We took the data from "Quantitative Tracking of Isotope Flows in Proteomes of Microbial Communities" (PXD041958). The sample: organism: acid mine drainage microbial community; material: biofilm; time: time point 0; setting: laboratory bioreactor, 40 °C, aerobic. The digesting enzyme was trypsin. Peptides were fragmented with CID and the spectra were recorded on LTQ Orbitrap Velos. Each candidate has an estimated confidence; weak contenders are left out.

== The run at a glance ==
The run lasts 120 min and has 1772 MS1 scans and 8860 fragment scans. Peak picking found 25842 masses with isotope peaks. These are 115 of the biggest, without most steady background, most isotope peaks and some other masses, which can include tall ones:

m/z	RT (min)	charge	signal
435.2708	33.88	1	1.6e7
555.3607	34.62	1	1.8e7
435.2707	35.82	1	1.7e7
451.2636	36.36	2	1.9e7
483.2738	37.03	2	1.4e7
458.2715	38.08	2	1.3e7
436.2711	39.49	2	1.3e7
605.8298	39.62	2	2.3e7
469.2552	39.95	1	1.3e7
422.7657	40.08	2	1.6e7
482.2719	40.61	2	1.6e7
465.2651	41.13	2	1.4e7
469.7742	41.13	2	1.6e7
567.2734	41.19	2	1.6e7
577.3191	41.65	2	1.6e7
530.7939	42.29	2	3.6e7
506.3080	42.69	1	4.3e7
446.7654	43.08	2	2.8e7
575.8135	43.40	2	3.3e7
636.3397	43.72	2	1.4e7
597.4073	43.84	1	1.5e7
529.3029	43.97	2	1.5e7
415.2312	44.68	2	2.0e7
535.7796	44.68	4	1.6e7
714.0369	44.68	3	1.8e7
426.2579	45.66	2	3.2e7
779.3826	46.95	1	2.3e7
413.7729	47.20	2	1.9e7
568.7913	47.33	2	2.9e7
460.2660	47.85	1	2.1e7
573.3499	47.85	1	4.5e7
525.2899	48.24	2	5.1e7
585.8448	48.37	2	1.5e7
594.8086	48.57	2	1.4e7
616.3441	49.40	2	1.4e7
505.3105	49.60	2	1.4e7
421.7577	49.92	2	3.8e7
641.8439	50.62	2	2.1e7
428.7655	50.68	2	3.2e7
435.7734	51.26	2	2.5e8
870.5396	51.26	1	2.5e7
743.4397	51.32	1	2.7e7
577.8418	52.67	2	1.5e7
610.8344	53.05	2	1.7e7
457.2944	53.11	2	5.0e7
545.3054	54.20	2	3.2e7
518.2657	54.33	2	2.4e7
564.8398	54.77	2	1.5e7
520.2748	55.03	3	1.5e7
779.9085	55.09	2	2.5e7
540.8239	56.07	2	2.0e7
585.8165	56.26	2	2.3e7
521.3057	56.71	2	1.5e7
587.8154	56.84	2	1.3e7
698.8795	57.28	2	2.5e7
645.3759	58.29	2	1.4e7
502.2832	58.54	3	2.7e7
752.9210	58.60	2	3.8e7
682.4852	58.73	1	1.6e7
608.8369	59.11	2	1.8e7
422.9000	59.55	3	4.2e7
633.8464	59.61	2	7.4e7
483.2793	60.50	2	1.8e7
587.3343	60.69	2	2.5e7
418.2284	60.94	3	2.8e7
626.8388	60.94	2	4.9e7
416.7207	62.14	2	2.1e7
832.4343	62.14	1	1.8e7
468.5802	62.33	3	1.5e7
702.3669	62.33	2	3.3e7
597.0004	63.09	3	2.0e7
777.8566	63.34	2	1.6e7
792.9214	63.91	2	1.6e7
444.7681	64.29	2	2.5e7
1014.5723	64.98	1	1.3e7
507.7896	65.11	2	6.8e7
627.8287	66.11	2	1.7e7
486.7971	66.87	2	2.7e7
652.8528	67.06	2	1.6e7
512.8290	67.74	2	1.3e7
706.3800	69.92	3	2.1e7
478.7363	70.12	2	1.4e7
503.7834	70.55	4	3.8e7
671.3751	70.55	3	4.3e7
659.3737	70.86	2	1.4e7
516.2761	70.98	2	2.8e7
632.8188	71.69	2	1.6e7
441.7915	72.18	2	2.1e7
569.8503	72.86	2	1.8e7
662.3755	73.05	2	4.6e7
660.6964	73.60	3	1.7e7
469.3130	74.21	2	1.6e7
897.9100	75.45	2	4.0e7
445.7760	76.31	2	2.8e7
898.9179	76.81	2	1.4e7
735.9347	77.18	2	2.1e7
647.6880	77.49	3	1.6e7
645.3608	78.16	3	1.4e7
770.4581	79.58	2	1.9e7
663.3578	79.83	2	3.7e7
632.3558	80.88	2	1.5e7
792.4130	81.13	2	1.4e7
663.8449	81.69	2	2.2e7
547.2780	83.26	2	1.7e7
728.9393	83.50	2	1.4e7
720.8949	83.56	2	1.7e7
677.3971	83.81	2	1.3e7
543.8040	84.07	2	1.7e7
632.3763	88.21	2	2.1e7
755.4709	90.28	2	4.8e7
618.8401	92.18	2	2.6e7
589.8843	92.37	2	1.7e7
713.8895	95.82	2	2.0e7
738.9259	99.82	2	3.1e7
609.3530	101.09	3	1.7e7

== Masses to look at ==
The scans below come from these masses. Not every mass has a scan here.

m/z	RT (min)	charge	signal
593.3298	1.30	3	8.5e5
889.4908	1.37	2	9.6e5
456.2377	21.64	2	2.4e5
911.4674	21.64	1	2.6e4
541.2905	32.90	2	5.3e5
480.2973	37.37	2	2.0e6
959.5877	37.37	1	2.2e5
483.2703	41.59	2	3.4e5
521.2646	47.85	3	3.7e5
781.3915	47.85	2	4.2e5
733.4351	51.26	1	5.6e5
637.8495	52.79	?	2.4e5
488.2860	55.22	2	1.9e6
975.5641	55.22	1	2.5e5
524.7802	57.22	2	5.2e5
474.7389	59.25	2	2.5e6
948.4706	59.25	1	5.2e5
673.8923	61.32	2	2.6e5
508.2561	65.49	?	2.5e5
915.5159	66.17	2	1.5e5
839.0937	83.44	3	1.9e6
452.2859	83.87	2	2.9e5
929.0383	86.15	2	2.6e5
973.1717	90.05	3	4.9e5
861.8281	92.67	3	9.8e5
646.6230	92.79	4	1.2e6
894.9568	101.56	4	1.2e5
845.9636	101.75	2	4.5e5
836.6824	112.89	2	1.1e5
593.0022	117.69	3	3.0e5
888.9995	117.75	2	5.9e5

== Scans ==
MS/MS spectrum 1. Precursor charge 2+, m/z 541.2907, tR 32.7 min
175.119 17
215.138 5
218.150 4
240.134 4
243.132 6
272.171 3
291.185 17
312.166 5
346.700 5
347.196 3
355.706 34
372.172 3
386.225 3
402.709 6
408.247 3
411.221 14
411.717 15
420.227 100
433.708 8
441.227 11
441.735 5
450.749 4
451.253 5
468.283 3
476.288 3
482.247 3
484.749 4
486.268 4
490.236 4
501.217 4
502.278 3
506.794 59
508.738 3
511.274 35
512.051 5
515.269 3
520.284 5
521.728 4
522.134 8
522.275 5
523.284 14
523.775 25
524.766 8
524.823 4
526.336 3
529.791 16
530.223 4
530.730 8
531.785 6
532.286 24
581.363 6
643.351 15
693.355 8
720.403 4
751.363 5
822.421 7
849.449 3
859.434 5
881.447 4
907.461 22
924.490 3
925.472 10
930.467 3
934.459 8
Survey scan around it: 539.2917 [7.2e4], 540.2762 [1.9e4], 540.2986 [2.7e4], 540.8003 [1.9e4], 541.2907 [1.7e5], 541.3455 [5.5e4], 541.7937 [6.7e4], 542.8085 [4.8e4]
Candidate peptides:
- LEEELHRR, probability 99%
Annotated peaks: 175.12 is y1 | 468.28 is y3 | 581.36 is y4 | 291.19 is y4++ | 355.71 is y5++ | 420.23 is y6++ | 484.75 is y7++ | 243.13 is b2 | 372.17 is b3 | 501.22 is b4 | 751.36 is b6 | 907.46 is b7 | 451.25 is y3-NH3 | 346.70 is y5-H2O++ | 347.20 is y5-NH3++ | 822.42 is y6-NH3 | 411.22 is y6-H2O++ | 411.72 is y6-NH3++ | 215.14 is a2 | 532.29 is parent-H2O++

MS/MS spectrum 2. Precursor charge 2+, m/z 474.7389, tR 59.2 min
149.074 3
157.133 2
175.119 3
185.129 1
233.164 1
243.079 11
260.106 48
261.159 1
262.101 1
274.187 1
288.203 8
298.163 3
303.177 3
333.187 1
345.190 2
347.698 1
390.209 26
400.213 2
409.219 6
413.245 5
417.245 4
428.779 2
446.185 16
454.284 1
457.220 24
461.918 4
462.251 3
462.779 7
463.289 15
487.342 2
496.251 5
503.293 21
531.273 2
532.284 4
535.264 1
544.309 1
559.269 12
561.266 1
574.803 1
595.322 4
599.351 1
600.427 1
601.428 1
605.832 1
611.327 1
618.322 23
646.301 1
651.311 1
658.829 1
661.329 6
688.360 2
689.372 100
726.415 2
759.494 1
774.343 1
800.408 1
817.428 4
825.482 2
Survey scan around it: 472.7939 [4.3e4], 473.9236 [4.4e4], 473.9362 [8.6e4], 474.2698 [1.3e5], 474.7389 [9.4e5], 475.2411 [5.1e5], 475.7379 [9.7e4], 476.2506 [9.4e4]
Candidate peptides:
- MQWLSQR, probability 99%
Annotated peaks: 175.12 is y1 | 303.18 is y2 | 390.21 is y3 | 503.29 is y4 | 689.37 is y5 | 345.19 is y5++ | 817.43 is y6 | 409.22 is y6++ | 260.11 is b2 | 446.19 is b3 | 559.27 is b4 | 646.30 is b5 | 800.41 is y6-NH3 | 400.21 is y6-H2O++ | 243.08 is b2-NH3 | 531.27 is a4

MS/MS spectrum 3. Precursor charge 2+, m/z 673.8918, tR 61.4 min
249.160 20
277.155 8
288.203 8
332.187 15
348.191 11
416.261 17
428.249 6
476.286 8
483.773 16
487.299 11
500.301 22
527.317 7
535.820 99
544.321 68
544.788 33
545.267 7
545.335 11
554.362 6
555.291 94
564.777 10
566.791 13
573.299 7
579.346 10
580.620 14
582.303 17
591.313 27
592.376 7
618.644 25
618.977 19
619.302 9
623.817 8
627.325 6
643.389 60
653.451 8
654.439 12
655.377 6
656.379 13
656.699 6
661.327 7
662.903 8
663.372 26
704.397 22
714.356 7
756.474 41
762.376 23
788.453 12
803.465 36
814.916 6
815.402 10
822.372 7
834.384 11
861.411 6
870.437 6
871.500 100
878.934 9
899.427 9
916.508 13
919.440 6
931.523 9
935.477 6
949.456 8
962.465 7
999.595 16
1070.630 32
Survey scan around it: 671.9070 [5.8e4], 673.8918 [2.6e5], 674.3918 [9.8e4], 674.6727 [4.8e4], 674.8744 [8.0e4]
Candidate peptides:
- YIAKN(+0.98)IVGAGLAR, probability 99%
Annotated peaks: 416.26 is y4 | 487.30 is y5 | 544.32 is y6 | 643.39 is y7 | 756.47 is y8 | 871.50 is y9 | 999.60 is y10 | 500.30 is y10++ | 1070.63 is y11 | 535.82 is y11++ | 277.16 is b2 | 348.19 is b3 | 476.29 is b4 | 591.31 is b5 | 704.40 is b6 | 803.47 is b7 | 931.52 is b9 | 573.30 is b5-H2O | 249.16 is a2 | 428.25 is IAKN(+0.98) internal

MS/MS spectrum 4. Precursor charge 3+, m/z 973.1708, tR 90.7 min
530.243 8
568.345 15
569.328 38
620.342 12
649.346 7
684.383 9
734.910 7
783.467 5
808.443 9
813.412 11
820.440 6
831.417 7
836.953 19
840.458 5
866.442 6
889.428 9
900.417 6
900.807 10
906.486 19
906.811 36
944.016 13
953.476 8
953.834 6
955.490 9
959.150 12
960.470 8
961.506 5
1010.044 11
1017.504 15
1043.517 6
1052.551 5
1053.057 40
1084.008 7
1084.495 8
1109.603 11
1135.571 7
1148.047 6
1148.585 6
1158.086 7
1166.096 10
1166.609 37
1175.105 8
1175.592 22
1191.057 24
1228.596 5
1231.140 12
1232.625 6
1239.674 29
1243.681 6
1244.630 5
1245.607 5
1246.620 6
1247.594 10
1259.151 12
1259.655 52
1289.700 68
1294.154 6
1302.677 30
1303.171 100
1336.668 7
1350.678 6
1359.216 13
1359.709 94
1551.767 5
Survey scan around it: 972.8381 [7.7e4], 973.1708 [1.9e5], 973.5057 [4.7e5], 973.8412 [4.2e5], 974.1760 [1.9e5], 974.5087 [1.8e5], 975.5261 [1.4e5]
Candidate peptides:
- AQLSGQ(+0.98)NLSMTLGFTKPVEMTLPPQ(+0.98)VK, probability 85%
- AQLSGQN(+0.98)LSMTLGFTKPVEMTLPPQ(+0.98)VK, probability 10%
- AQ(+0.98)LSGQNLSMTLGFTKPVEMTLPPQ(+0.98)VK, probability 5%
Annotated peaks, assuming the first: 569.33 is y5 | 783.47 is y7 | 1239.67 is y11 | 620.34 is y11++ | 684.38 is y12++ | 734.91 is y13++ | 808.44 is y14++ | 836.95 is y15++ | 944.02 is y17++ | 1053.06 is y19++ | 1109.60 is y20++ | 1166.61 is y21++ | 1231.14 is y22++ | 1259.66 is y23++ | 1303.17 is y24++ | 1359.71 is y25++ | 906.81 is y25+++ | 813.41 is b8 | 1245.61 is b12 | 1175.11 is b22++ | 1336.67 is b25++ | 1294.15 is y24-H2O++ | 1228.60 is b12-NH3 | 831.42 is b16-NH3++ | 1166.10 is b22-H2O++ | 1246.62 is b12 iso1

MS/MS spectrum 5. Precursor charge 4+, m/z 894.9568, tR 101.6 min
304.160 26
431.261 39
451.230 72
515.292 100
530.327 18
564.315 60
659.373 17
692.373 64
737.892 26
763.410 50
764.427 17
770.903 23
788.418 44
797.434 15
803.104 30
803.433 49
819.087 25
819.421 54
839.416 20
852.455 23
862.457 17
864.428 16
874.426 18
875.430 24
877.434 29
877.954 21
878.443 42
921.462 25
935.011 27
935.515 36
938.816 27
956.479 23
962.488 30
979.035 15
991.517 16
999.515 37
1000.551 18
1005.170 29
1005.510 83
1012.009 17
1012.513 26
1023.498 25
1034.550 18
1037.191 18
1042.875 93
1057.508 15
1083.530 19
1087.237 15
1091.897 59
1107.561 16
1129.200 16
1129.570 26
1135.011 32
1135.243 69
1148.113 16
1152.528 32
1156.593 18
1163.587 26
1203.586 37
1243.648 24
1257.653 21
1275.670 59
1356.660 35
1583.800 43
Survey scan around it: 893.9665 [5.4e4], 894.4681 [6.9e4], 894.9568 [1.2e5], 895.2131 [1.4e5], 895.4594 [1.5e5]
Candidate peptides:
- IAATQVKDIYQ(+0.98)KNPPTVSPSATIEEMAQIFER, probability 30%
- IAATQ(+0.98)VKDIYQKNPPTVSPSATIEEMAQIFER, probability 30%
- IAATQVKDIYQKN(+0.98)PPTVSPSATIEEMAQIFER, probability 15%
Annotated peaks, assuming the first: 304.16 is y2 | 451.23 is y3 | 564.32 is y4 | 692.37 is y5 | 763.41 is y6 | 1023.50 is y8 | 1152.53 is y9 | 737.89 is b13++ | 935.01 is b17++ | 1156.59 is b22++ | 938.82 is b26+++ | 962.49 is b27+++ | 1005.17 is b28+++ | 1042.88 is b29+++ | 1091.90 is b30+++ | 877.43 is y7-NH3 | 1148.11 is b22-NH3++ | 935.52 is b17++ iso1 | 1005.51 is b28+++ iso1

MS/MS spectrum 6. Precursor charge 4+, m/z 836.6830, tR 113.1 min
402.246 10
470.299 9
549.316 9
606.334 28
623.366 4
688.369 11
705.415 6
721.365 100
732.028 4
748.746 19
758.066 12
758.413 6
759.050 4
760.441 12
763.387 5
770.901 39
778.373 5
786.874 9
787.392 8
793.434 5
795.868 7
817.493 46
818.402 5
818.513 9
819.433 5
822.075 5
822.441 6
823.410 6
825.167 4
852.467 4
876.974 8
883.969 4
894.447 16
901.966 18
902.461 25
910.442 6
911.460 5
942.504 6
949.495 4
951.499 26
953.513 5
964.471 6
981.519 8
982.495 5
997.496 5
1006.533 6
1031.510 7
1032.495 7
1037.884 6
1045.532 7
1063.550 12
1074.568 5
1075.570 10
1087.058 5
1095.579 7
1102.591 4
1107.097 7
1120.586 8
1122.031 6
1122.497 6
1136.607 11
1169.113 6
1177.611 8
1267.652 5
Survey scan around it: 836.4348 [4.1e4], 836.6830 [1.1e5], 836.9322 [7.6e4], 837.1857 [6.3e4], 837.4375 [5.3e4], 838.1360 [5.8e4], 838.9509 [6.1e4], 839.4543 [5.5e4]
Candidate peptides:
- TLAAILENFQTEDGSVLVPEALHPYMGGLTR as its M+1 isotope, probability 60%
Annotated peaks: 894.45 is y8 | 1031.51 is y9 | 721.37 is y13++ | 770.90 is y14++ | 876.97 is y16++ | 1006.53 is y19++ | 470.30 is b5 | 997.50 is y19-H2O++

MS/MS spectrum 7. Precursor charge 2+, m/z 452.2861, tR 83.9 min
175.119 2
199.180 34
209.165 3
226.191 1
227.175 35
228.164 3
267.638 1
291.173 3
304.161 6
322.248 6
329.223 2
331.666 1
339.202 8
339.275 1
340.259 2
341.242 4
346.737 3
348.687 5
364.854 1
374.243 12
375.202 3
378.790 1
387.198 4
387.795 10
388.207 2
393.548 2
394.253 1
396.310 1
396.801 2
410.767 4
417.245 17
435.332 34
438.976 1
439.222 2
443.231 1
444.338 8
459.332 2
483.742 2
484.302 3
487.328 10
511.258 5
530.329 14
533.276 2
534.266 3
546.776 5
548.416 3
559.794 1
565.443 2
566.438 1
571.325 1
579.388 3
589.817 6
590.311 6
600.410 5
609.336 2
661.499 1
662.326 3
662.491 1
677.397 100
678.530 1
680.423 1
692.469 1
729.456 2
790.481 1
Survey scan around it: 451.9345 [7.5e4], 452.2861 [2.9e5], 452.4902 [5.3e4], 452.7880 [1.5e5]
Candidate peptides:
- LLFLIER, probability 50%
- LIFLLER, probability 50%
Annotated peaks, assuming the first: 175.12 is y1 | 304.16 is y2 | 417.25 is y3 | 530.33 is y4 | 677.40 is y5 | 339.20 is y5++ | 790.48 is y6 | 227.18 is b2 | 374.24 is b3 | 487.33 is b4 | 600.41 is b5 | 729.46 is b6 | 209.17 is b2-H2O | 199.18 is a2 | 459.33 is a4

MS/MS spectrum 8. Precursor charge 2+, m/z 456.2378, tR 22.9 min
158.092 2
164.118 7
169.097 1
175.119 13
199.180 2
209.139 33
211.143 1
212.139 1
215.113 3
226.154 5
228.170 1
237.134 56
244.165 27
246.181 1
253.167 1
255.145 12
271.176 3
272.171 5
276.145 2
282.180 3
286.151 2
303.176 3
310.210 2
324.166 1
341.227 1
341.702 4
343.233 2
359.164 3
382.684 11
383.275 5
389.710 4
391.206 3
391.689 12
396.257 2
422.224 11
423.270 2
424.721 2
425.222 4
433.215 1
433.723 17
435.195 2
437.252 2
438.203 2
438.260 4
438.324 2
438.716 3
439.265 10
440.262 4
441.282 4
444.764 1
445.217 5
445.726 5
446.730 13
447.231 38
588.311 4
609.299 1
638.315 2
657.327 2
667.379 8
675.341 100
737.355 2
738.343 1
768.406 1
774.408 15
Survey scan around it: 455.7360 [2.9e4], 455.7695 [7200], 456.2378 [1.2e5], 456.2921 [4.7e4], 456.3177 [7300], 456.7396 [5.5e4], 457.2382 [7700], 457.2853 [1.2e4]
Candidate peptides:
- HVSQ(+0.98)GVGAR, probability 98%
Annotated peaks: 175.12 is y1 | 303.18 is y3 | 588.31 is y6 | 675.34 is y7 | 774.41 is y8 | 237.13 is b2 | 324.17 is b3 | 609.30 is b6 | 737.36 is b8 | 158.09 is y1-NH3 | 286.15 is y3-NH3 | 657.33 is y7-H2O | 435.20 is b4-H2O | 209.14 is a2 | 447.23 is parent-H2O++

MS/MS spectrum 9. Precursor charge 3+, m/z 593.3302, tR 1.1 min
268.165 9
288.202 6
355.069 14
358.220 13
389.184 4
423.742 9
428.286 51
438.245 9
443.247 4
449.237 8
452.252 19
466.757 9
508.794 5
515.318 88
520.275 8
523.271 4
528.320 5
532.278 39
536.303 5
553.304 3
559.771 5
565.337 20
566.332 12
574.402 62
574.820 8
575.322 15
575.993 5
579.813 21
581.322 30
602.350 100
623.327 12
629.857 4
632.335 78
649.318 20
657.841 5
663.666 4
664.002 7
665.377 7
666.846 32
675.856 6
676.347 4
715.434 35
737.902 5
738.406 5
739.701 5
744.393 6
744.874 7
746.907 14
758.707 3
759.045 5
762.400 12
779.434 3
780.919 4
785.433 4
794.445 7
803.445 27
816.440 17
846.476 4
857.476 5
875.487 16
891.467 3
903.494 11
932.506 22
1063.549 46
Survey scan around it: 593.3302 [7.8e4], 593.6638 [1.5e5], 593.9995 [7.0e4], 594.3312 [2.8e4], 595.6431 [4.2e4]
Candidate peptides:
- ATLYAQ(+0.98)LLGMLSSPLAK, probability 99%
Annotated peaks: 428.29 is y4 | 515.32 is y5 | 602.35 is y6 | 715.43 is y7 | 358.22 is y7++ | 846.48 is y8 | 423.74 is y8++ | 903.49 is y9 | 452.25 is y9++ | 508.79 is y10++ | 565.34 is y11++ | 629.86 is y12++ | 665.38 is y13++ | 746.91 is y14++ | 803.45 is y15++ | 449.24 is b4 | 520.28 is b5 | 649.32 is b6 | 762.40 is b7 | 875.49 is b8 | 932.51 is b9 | 1063.55 is b10 | 443.25 is y9-H2O++ | 737.90 is y14-H2O++ | 794.45 is y15-H2O++ | 268.17 is b3-H2O | 744.39 is b7-H2O | 857.48 is b8-H2O | 389.18 is GMLS internal | 738.41 is y14-H2O++ iso1

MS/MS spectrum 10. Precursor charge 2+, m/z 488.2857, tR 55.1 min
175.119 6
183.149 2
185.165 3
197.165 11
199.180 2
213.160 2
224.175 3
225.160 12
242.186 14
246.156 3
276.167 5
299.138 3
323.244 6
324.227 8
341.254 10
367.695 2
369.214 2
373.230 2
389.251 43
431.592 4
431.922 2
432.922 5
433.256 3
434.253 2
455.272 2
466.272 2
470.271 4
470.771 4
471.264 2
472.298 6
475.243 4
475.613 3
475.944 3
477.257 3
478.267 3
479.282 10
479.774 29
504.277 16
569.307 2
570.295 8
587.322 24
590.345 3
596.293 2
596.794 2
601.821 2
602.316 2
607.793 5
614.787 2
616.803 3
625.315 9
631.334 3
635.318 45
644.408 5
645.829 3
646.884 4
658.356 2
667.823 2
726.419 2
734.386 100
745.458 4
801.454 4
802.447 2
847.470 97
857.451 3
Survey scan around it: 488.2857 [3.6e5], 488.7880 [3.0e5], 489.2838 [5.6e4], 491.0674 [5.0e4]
Candidate peptides:
- KLVMDLTR, probability 99%
Annotated peaks: 175.12 is y1 | 276.17 is y2 | 389.25 is y3 | 504.28 is y4 | 635.32 is y5 | 734.39 is y6 | 367.70 is y6++ | 847.47 is y7 | 242.19 is b2 | 341.25 is b3 | 472.30 is b4 | 587.32 is b5 | 801.45 is b7 | 224.18 is b2-H2O | 225.16 is b2-NH3 | 323.24 is b3-H2O | 324.23 is b3-NH3 | 455.27 is b4-NH3 | 569.31 is b5-H2O | 570.30 is b5-NH3 | 479.28 is parent-H2O++ | 479.77 is parent-NH3++ | 185.17 is LV-CO internal | 213.16 is LV internal

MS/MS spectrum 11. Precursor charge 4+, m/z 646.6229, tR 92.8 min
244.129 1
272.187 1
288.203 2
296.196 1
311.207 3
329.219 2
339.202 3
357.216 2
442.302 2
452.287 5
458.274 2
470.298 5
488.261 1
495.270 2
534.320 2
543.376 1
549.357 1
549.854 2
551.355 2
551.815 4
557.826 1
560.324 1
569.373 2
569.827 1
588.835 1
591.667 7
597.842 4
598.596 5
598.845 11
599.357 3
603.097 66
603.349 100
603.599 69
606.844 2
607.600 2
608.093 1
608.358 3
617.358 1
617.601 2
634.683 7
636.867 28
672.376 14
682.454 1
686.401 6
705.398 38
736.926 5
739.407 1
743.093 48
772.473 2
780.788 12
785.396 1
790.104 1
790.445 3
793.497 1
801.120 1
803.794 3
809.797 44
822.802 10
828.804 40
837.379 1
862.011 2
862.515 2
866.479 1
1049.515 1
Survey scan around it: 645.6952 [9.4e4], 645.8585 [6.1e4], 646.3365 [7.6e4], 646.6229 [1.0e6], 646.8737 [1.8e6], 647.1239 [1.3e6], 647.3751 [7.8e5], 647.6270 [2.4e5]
Candidate peptides:
- VGSLLVLQ(+0.98)GDKTVGIITETDLVRR, probability 90%
Annotated peaks: 543.38 is y4 | 272.19 is y4++ | 495.27 is y8++ | 551.82 is y9++ | 608.36 is y10++ | 636.87 is y11++ | 686.40 is y12++ | 736.93 is y13++ | 534.32 is y14+++ | 591.67 is y16+++ | 634.68 is y17+++ | 672.38 is y18+++ | 705.40 is y19+++ | 743.09 is y20+++ | 780.79 is y21+++ | 809.80 is y22+++ | 607.60 is y22++++ | 828.80 is y23+++ | 244.13 is b3 | 357.22 is b4 | 470.30 is b5 | 569.37 is b6 | 682.45 is b7 | 606.84 is b12++ | 803.79 is b23+++ | 599.36 is y10-H2O++ | 339.20 is b4-H2O | 452.29 is b5-H2O | 551.36 is b6-H2O | 597.84 is b12-H2O++ | 329.22 is a4 | 442.30 is a5

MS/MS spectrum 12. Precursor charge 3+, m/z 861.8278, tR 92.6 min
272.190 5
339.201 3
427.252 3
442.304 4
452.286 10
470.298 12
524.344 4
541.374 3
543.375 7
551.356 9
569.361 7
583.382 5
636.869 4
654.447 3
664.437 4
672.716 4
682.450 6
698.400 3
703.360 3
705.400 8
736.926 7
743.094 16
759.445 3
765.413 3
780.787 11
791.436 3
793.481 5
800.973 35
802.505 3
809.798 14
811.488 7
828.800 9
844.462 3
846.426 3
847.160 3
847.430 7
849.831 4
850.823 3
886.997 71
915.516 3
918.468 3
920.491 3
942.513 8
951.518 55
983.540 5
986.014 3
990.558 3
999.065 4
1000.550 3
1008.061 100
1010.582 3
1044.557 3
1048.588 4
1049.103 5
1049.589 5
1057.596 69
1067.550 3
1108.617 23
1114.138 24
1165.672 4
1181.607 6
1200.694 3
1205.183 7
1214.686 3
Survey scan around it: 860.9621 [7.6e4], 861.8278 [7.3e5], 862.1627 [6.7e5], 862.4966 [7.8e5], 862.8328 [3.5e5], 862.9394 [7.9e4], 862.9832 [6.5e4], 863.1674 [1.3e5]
The same neutral mass as scan 11, at another charge and at about the same time. Shared peaks include that scan's b6, b7, y4, y4++, y11++, y13++, y21+++ and y22+++.
Candidate peptides:
- VGSLLVLQ(+0.98)GDKTVGIITETDLVRR, probability 90%
Annotated peaks: 543.38 is y4 | 272.19 is y4++ | 759.45 is y6 | 636.87 is y11++ | 736.93 is y13++ | 800.97 is y14++ | 887.00 is y16++ | 951.52 is y17++ | 1008.06 is y18++ | 1057.60 is y19++ | 1114.14 is y20++ | 780.79 is y21+++ | 809.80 is y22+++ | 470.30 is b5 | 569.36 is b6 | 682.45 is b7 | 811.49 is b8 | 983.54 is b10 | 1205.18 is b23++ | 942.51 is y17-H2O++ | 999.07 is y18-H2O++ | 1048.59 is y19-H2O++ | 339.20 is b4-H2O | 452.29 is b5-H2O | 551.36 is b6-H2O | 664.44 is b7-H2O | 793.48 is b8-H2O | 442.30 is a5 | 541.37 is a6

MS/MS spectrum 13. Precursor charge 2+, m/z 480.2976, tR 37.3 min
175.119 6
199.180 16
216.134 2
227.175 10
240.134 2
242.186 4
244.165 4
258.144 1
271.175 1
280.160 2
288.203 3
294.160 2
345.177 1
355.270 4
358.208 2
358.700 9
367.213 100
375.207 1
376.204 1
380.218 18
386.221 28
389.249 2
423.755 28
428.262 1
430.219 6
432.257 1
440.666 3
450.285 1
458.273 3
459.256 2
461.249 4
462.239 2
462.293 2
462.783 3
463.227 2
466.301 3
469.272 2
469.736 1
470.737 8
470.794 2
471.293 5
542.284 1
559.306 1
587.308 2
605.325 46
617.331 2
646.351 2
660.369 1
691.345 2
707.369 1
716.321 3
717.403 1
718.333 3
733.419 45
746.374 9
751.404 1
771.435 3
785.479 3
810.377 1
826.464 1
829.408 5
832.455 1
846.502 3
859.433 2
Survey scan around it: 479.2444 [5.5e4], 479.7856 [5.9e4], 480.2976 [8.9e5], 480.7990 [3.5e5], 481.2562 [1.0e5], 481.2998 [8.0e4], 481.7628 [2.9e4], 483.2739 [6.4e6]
Candidate peptides:
- ILKESTIR, probability 90%
Annotated peaks: 175.12 is y1 | 288.20 is y2 | 389.25 is y3 | 605.33 is y5 | 733.42 is y6 | 367.21 is y6++ | 846.50 is y7 | 423.76 is y7++ | 227.18 is b2 | 355.27 is b3 | 785.48 is b7 | 271.18 is y2-NH3 | 458.27 is y4-H2O | 459.26 is y4-NH3 | 587.31 is y5-H2O | 294.16 is y5-H2O++ | 358.21 is y6-H2O++ | 358.70 is y6-NH3++ | 466.30 is b4-H2O | 199.18 is a2 | 471.29 is parent-H2O++ | 240.13 is KE-H2O internal | 242.19 is LK internal | 258.14 is KE internal | 345.18 is KES internal

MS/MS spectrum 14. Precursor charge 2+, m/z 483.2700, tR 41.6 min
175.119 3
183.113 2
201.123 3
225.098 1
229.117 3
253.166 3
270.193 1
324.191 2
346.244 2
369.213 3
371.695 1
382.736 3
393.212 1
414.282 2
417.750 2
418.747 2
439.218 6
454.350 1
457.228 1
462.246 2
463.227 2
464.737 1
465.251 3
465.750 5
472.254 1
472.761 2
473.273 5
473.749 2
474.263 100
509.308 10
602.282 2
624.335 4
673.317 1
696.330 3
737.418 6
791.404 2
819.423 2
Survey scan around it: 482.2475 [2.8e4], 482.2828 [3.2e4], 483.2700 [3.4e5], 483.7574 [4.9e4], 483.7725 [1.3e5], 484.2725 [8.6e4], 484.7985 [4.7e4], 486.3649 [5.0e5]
Candidate peptides:
- EVLDYAKK, probability 95%
Annotated peaks: 346.24 is y3 | 509.31 is y4 | 624.34 is y5 | 737.42 is y6 | 369.21 is y6++ | 418.75 is y7++ | 229.12 is b2 | 457.23 is b4 | 819.42 is b7 | 324.19 is b3-H2O | 439.22 is b4-H2O | 602.28 is b5-H2O | 673.32 is b6-H2O | 201.12 is a2 | 474.26 is parent-H2O++

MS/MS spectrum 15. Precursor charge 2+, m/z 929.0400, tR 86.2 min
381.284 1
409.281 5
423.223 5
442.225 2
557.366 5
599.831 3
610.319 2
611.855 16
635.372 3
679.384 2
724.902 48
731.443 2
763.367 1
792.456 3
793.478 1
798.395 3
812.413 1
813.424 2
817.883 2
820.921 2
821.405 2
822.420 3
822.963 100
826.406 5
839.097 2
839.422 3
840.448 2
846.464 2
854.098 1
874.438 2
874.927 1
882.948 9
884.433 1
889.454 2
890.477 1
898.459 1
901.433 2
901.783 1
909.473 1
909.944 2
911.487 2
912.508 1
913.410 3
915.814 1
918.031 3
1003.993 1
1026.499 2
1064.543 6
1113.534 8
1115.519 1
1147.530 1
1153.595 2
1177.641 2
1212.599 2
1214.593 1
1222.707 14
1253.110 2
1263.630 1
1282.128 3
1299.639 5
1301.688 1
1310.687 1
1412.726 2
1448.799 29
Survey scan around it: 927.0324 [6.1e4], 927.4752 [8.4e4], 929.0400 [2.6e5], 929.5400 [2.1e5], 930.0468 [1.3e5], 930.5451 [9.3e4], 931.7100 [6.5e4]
Candidate peptides:
- LVPVPQ(+0.98)PPEGTLAPLLSK, probability 60%
Annotated peaks: 557.37 is y5 | 1222.71 is y12 | 611.86 is y12++ | 1448.80 is y14 | 724.90 is y14++ | 822.96 is y16++ | 409.28 is b4 | 635.37 is b6 | 381.28 is a4 | 423.22 is PVPQ(+0.98) internal

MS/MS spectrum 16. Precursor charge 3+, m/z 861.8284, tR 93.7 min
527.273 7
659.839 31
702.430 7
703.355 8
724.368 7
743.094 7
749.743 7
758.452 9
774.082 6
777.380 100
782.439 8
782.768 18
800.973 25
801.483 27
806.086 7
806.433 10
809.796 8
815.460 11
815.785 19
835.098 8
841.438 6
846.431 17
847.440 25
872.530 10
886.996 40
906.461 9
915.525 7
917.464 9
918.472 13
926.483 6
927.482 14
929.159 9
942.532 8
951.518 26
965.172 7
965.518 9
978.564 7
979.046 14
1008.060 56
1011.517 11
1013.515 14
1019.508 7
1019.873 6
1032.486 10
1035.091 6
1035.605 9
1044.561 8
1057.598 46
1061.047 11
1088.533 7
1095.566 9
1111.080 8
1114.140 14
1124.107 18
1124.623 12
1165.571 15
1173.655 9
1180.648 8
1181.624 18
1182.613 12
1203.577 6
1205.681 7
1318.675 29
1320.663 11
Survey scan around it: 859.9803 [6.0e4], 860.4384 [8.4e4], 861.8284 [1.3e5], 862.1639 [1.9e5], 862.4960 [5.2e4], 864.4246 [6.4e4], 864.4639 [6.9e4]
Same precursor as scan 12. Shared peaks include scan 12's y14++, y16++, y17++, y18++, y19++, y20++ and y22+++.
Candidate peptides:
- VGSLLVLQ(+0.98)GDKTVGIITETDLVRR, probability 90%
Annotated peaks: 800.97 is y14++ | 887.00 is y16++ | 951.52 is y17++ | 1008.06 is y18++ | 1057.60 is y19++ | 1114.14 is y20++ | 809.80 is y22+++ | 1205.68 is y22-NH3++

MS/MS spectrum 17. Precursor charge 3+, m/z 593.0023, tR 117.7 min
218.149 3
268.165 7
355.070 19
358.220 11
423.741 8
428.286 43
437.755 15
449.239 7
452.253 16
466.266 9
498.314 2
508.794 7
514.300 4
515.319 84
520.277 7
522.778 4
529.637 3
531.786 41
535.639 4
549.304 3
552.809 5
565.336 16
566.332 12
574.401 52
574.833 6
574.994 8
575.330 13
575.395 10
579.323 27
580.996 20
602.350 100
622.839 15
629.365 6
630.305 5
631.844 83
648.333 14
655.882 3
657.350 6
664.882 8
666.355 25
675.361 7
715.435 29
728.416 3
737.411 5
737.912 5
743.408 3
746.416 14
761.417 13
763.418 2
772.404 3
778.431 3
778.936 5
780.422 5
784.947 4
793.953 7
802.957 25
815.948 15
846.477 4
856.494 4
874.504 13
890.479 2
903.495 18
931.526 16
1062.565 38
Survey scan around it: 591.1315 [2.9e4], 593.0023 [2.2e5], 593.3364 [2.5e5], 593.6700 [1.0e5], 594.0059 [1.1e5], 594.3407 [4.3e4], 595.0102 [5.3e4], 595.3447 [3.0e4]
Compared with scan 9, the neutral mass is about 0.98 Da lighter. Shared peaks include that scan's y7, y7++, y8, y8++, y9, y9++, y10++ and y11++. Shifted by that mass: that scan's b6 to 648.33, b7 to 761.42, b8 to 874.50, b9 to 931.53, b10 to 1062.57.
Candidate peptides:
- ATLYAQLLGMLSSPLAK, probability 99%
Annotated peaks: 218.15 is y2 | 428.29 is y4 | 515.32 is y5 | 602.35 is y6 | 715.44 is y7 | 358.22 is y7++ | 846.48 is y8 | 423.74 is y8++ | 903.50 is y9 | 452.25 is y9++ | 508.79 is y10++ | 565.34 is y11++ | 629.37 is y12++ | 664.88 is y13++ | 746.42 is y14++ | 802.96 is y15++ | 535.64 is y15+++ | 449.24 is b4 | 520.28 is b5 | 648.33 is b6 | 761.42 is b7 | 874.50 is b8 | 931.53 is b9 | 1062.57 is b10 | 655.88 is y13-H2O++ | 737.41 is y14-H2O++ | 793.95 is y15-H2O++ | 268.17 is b3-H2O | 743.41 is b7-H2O | 856.49 is b8-H2O | 737.91 is y14-H2O++ iso1

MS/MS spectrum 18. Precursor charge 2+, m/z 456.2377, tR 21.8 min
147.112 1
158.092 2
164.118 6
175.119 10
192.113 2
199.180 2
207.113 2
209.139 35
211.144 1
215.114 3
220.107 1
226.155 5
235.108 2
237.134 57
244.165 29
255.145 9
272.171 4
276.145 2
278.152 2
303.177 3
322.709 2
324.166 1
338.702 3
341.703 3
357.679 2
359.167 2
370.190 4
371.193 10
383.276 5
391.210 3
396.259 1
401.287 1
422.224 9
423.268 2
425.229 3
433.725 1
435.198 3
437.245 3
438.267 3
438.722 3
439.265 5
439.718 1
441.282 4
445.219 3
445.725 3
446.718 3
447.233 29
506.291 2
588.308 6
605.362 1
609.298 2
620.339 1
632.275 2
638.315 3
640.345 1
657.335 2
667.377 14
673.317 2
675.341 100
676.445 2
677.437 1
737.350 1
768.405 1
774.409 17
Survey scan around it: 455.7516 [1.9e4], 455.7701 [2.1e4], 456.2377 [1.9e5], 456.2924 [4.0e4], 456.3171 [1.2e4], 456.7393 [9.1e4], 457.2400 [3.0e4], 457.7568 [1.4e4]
Same precursor as scan 8. Shared peaks include scan 8's b3, b6, b8, y1, y3, y6, y7 and y8.
Candidate peptides:
- HVSQ(+0.98)GVGAR, probability 98%
Annotated peaks: 175.12 is y1 | 303.18 is y3 | 588.31 is y6 | 675.34 is y7 | 774.41 is y8 | 237.13 is b2 | 324.17 is b3 | 609.30 is b6 | 737.35 is b8 | 158.09 is y1-NH3 | 657.34 is y7-H2O | 435.20 is b4-H2O | 209.14 is a2 | 447.23 is parent-H2O++

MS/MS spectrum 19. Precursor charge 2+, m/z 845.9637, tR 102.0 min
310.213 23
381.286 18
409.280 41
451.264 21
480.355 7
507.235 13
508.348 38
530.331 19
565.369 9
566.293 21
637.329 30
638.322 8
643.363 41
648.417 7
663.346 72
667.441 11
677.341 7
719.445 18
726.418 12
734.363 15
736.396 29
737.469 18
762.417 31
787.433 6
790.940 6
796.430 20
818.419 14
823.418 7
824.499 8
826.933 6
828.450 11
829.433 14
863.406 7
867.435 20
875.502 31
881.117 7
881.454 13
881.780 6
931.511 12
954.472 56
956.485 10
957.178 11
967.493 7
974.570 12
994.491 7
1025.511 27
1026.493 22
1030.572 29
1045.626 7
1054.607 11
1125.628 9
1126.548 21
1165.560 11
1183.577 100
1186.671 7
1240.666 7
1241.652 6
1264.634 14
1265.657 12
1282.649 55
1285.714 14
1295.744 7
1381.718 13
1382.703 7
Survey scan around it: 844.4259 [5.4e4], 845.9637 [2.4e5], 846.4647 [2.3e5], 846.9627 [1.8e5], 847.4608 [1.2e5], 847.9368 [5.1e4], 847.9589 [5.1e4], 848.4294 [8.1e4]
Candidate peptides:
- VPLVVGTASMVADYLR, probability 99%
Annotated peaks: 451.26 is y3 | 566.29 is y4 | 637.33 is y5 | 736.40 is y6 | 867.44 is y7 | 954.47 is y8 | 1025.51 is y9 | 1126.55 is y10 | 1183.58 is y11 | 1282.65 is y12 | 1381.72 is y13 | 796.43 is y15++ | 310.21 is b3 | 409.28 is b4 | 508.35 is b5 | 565.37 is b6 | 737.47 is b8 | 824.50 is b9 | 1054.61 is b11 | 1125.63 is b12 | 1240.67 is b13 | 1165.56 is y11-H2O | 1264.63 is y12-H2O | 787.43 is y15-H2O++ | 648.42 is b7-H2O | 719.45 is b8-H2O | 381.29 is a4 | 480.36 is a5

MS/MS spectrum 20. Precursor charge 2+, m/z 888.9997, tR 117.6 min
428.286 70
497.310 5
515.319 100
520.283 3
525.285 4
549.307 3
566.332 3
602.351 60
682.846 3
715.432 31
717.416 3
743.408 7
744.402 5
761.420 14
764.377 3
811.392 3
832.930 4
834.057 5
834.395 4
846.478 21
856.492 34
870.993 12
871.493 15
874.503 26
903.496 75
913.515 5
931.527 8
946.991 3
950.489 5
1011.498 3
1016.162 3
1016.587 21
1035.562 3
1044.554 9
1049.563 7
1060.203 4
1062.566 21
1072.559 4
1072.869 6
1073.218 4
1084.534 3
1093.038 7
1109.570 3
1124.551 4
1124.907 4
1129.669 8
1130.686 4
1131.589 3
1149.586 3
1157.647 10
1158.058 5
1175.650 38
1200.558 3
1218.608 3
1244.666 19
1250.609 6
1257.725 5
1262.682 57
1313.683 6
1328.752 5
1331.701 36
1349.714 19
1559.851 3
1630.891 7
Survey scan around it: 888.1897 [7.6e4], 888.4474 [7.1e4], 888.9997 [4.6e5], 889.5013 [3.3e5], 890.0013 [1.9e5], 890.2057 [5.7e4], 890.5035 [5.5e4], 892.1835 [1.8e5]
Same neutral mass as scan 17, at another charge and at about the same time. Shared peaks include scan 17's b9, b10, y4, y5, y6, y7, y8 and y9.
Candidate peptides:
- ATLYAQLLGMLSSPLAK, probability 99%
Annotated peaks: 428.29 is y4 | 515.32 is y5 | 602.35 is y6 | 715.43 is y7 | 846.48 is y8 | 903.50 is y9 | 1016.59 is y10 | 1129.67 is y11 | 1257.73 is y12 | 1328.75 is y13 | 520.28 is b5 | 761.42 is b7 | 874.50 is b8 | 931.53 is b9 | 1062.57 is b10 | 1175.65 is b11 | 1262.68 is b12 | 1349.71 is b13 | 1559.85 is b15 | 1630.89 is b16 | 497.31 is y5-H2O | 743.41 is b7-H2O | 856.49 is b8-H2O | 913.52 is b9-H2O | 1044.55 is b10-H2O | 1157.65 is b11-H2O | 1244.67 is b12-H2O | 1331.70 is b13-H2O

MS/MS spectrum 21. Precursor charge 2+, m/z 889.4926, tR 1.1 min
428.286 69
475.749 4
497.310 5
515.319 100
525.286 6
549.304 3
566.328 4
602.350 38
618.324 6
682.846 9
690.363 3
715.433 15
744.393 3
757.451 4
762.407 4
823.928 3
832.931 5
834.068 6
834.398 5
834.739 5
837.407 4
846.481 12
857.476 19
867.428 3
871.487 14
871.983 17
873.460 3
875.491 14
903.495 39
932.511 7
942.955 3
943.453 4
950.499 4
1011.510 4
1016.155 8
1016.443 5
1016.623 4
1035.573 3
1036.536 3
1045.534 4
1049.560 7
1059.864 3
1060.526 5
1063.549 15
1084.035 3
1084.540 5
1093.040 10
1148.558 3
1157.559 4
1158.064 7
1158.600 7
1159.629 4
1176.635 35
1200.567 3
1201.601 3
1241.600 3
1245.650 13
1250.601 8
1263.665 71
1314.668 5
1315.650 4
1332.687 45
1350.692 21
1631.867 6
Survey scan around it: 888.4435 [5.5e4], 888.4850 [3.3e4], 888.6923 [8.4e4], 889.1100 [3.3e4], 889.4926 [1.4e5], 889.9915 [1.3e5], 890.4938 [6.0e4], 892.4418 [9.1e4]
The same neutral mass as scan 9, at another charge and at about the same time. Shared peaks include scan 9's b9, b10, y4, y5, y6, y7, y8 and y9.
Candidate peptides:
- ATLYAQ(+0.98)LLGMLSSPLAK, probability 95%
Annotated peaks: 428.29 is y4 | 515.32 is y5 | 602.35 is y6 | 715.43 is y7 | 846.48 is y8 | 903.50 is y9 | 762.41 is b7 | 875.49 is b8 | 932.51 is b9 | 1063.55 is b10 | 1176.64 is b11 | 1263.67 is b12 | 1350.69 is b13 | 1631.87 is b16 | 497.31 is y5-H2O | 744.39 is b7-H2O | 857.48 is b8-H2O | 1045.53 is b10-H2O | 1245.65 is b12-H2O | 1332.69 is b13-H2O

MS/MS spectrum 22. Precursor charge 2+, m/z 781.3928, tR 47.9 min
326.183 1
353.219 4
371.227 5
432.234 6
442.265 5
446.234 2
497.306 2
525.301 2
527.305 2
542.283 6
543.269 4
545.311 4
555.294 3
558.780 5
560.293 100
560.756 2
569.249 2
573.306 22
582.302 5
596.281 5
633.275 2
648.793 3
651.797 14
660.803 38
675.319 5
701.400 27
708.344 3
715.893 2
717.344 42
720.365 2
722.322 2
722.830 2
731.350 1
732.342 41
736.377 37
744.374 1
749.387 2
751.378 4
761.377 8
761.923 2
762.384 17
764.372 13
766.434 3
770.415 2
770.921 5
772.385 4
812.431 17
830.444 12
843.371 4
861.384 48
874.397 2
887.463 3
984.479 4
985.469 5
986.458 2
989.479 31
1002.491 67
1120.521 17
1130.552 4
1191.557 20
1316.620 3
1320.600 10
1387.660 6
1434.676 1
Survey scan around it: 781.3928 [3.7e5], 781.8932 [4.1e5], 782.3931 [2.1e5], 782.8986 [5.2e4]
Candidate peptides:
- KIEAMKEGDQWAR, probability 99%
Annotated peaks: 432.23 is y3 | 560.29 is y4 | 675.32 is y5 | 732.34 is y6 | 861.38 is y7 | 989.48 is y8 | 1120.52 is y9 | 1191.56 is y10 | 596.28 is y10++ | 1320.60 is y11 | 660.80 is y11++ | 717.34 is y12++ | 371.23 is b3 | 442.27 is b4 | 573.31 is b5 | 701.40 is b6 | 830.44 is b7 | 887.46 is b8 | 1002.49 is b9 | 1130.55 is b10 | 1316.62 is b11 | 1387.66 is b12 | 542.28 is y4-H2O | 543.27 is y4-NH3 | 843.37 is y7-H2O | 651.80 is y11-H2O++ | 708.34 is y12-H2O++ | 353.22 is b3-H2O | 555.29 is b5-H2O | 812.43 is b7-H2O | 984.48 is b9-H2O | 985.47 is b9-NH3 | 545.31 is a5 | 772.39 is parent-H2O++

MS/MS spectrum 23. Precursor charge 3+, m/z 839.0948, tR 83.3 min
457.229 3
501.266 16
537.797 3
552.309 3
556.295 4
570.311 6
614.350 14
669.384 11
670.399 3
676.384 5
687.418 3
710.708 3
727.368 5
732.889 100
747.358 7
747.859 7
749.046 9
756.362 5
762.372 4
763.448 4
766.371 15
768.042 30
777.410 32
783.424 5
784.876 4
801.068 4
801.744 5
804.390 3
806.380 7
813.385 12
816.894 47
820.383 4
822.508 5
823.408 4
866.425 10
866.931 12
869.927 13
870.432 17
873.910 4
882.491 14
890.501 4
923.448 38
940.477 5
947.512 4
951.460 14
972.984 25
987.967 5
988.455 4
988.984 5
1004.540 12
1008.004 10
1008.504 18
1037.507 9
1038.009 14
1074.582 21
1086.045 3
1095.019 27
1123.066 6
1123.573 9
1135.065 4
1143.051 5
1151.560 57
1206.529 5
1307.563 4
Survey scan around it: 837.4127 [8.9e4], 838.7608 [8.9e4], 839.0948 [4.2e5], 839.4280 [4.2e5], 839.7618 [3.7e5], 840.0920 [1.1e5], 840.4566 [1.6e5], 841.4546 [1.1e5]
Candidate peptides: unknown

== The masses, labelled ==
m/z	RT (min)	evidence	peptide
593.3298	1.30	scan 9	ATLYAQ(+0.98)LLGMLSSPLAK
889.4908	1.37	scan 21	ATLYAQ(+0.98)LLGMLSSPLAK
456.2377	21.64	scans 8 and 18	HVSQ(+0.98)GVGAR
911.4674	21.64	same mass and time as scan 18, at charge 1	HVSQ(+0.98)GVGAR
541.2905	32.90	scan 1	LEEELHRR
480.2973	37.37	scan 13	ILKESTIR
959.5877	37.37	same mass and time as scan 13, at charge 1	ILKESTIR
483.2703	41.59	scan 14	EVLDYAKK
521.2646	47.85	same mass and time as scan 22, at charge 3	KIEAMKEGDQWAR
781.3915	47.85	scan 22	KIEAMKEGDQWAR
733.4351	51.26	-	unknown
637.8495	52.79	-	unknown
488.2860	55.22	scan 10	KLVMDLTR
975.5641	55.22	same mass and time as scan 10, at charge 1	KLVMDLTR
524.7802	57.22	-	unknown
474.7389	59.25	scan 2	MQWLSQR
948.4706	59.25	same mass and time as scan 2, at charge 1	MQWLSQR
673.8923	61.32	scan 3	YIAKN(+0.98)IVGAGLAR
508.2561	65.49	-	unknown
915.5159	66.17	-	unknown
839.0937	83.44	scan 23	unknown
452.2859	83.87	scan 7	LLFLIER (I or L uncertain)
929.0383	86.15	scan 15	LVPVPQ(+0.98)PPEGTLAPLLSK (uncertain)
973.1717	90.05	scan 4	AQLSGQ(+0.98)NLSMTLGFTKPVEMTLPPQ(+0.98)VK (site uncertain)
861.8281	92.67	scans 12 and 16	VGSLLVLQ(+0.98)GDKTVGIITETDLVRR
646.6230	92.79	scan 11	VGSLLVLQ(+0.98)GDKTVGIITETDLVRR
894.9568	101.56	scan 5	IAATQVKDIYQ(+0.98)KNPPTVSPSATIEEMAQIFER (only a guess)
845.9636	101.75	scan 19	VPLVVGTASMVADYLR
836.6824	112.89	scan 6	TLAAILENFQTEDGSVLVPEALHPYMGGLTR as its M+1 isotope (uncertain)
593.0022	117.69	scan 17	ATLYAQLLGMLSSPLAK
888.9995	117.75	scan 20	ATLYAQLLGMLSSPLAK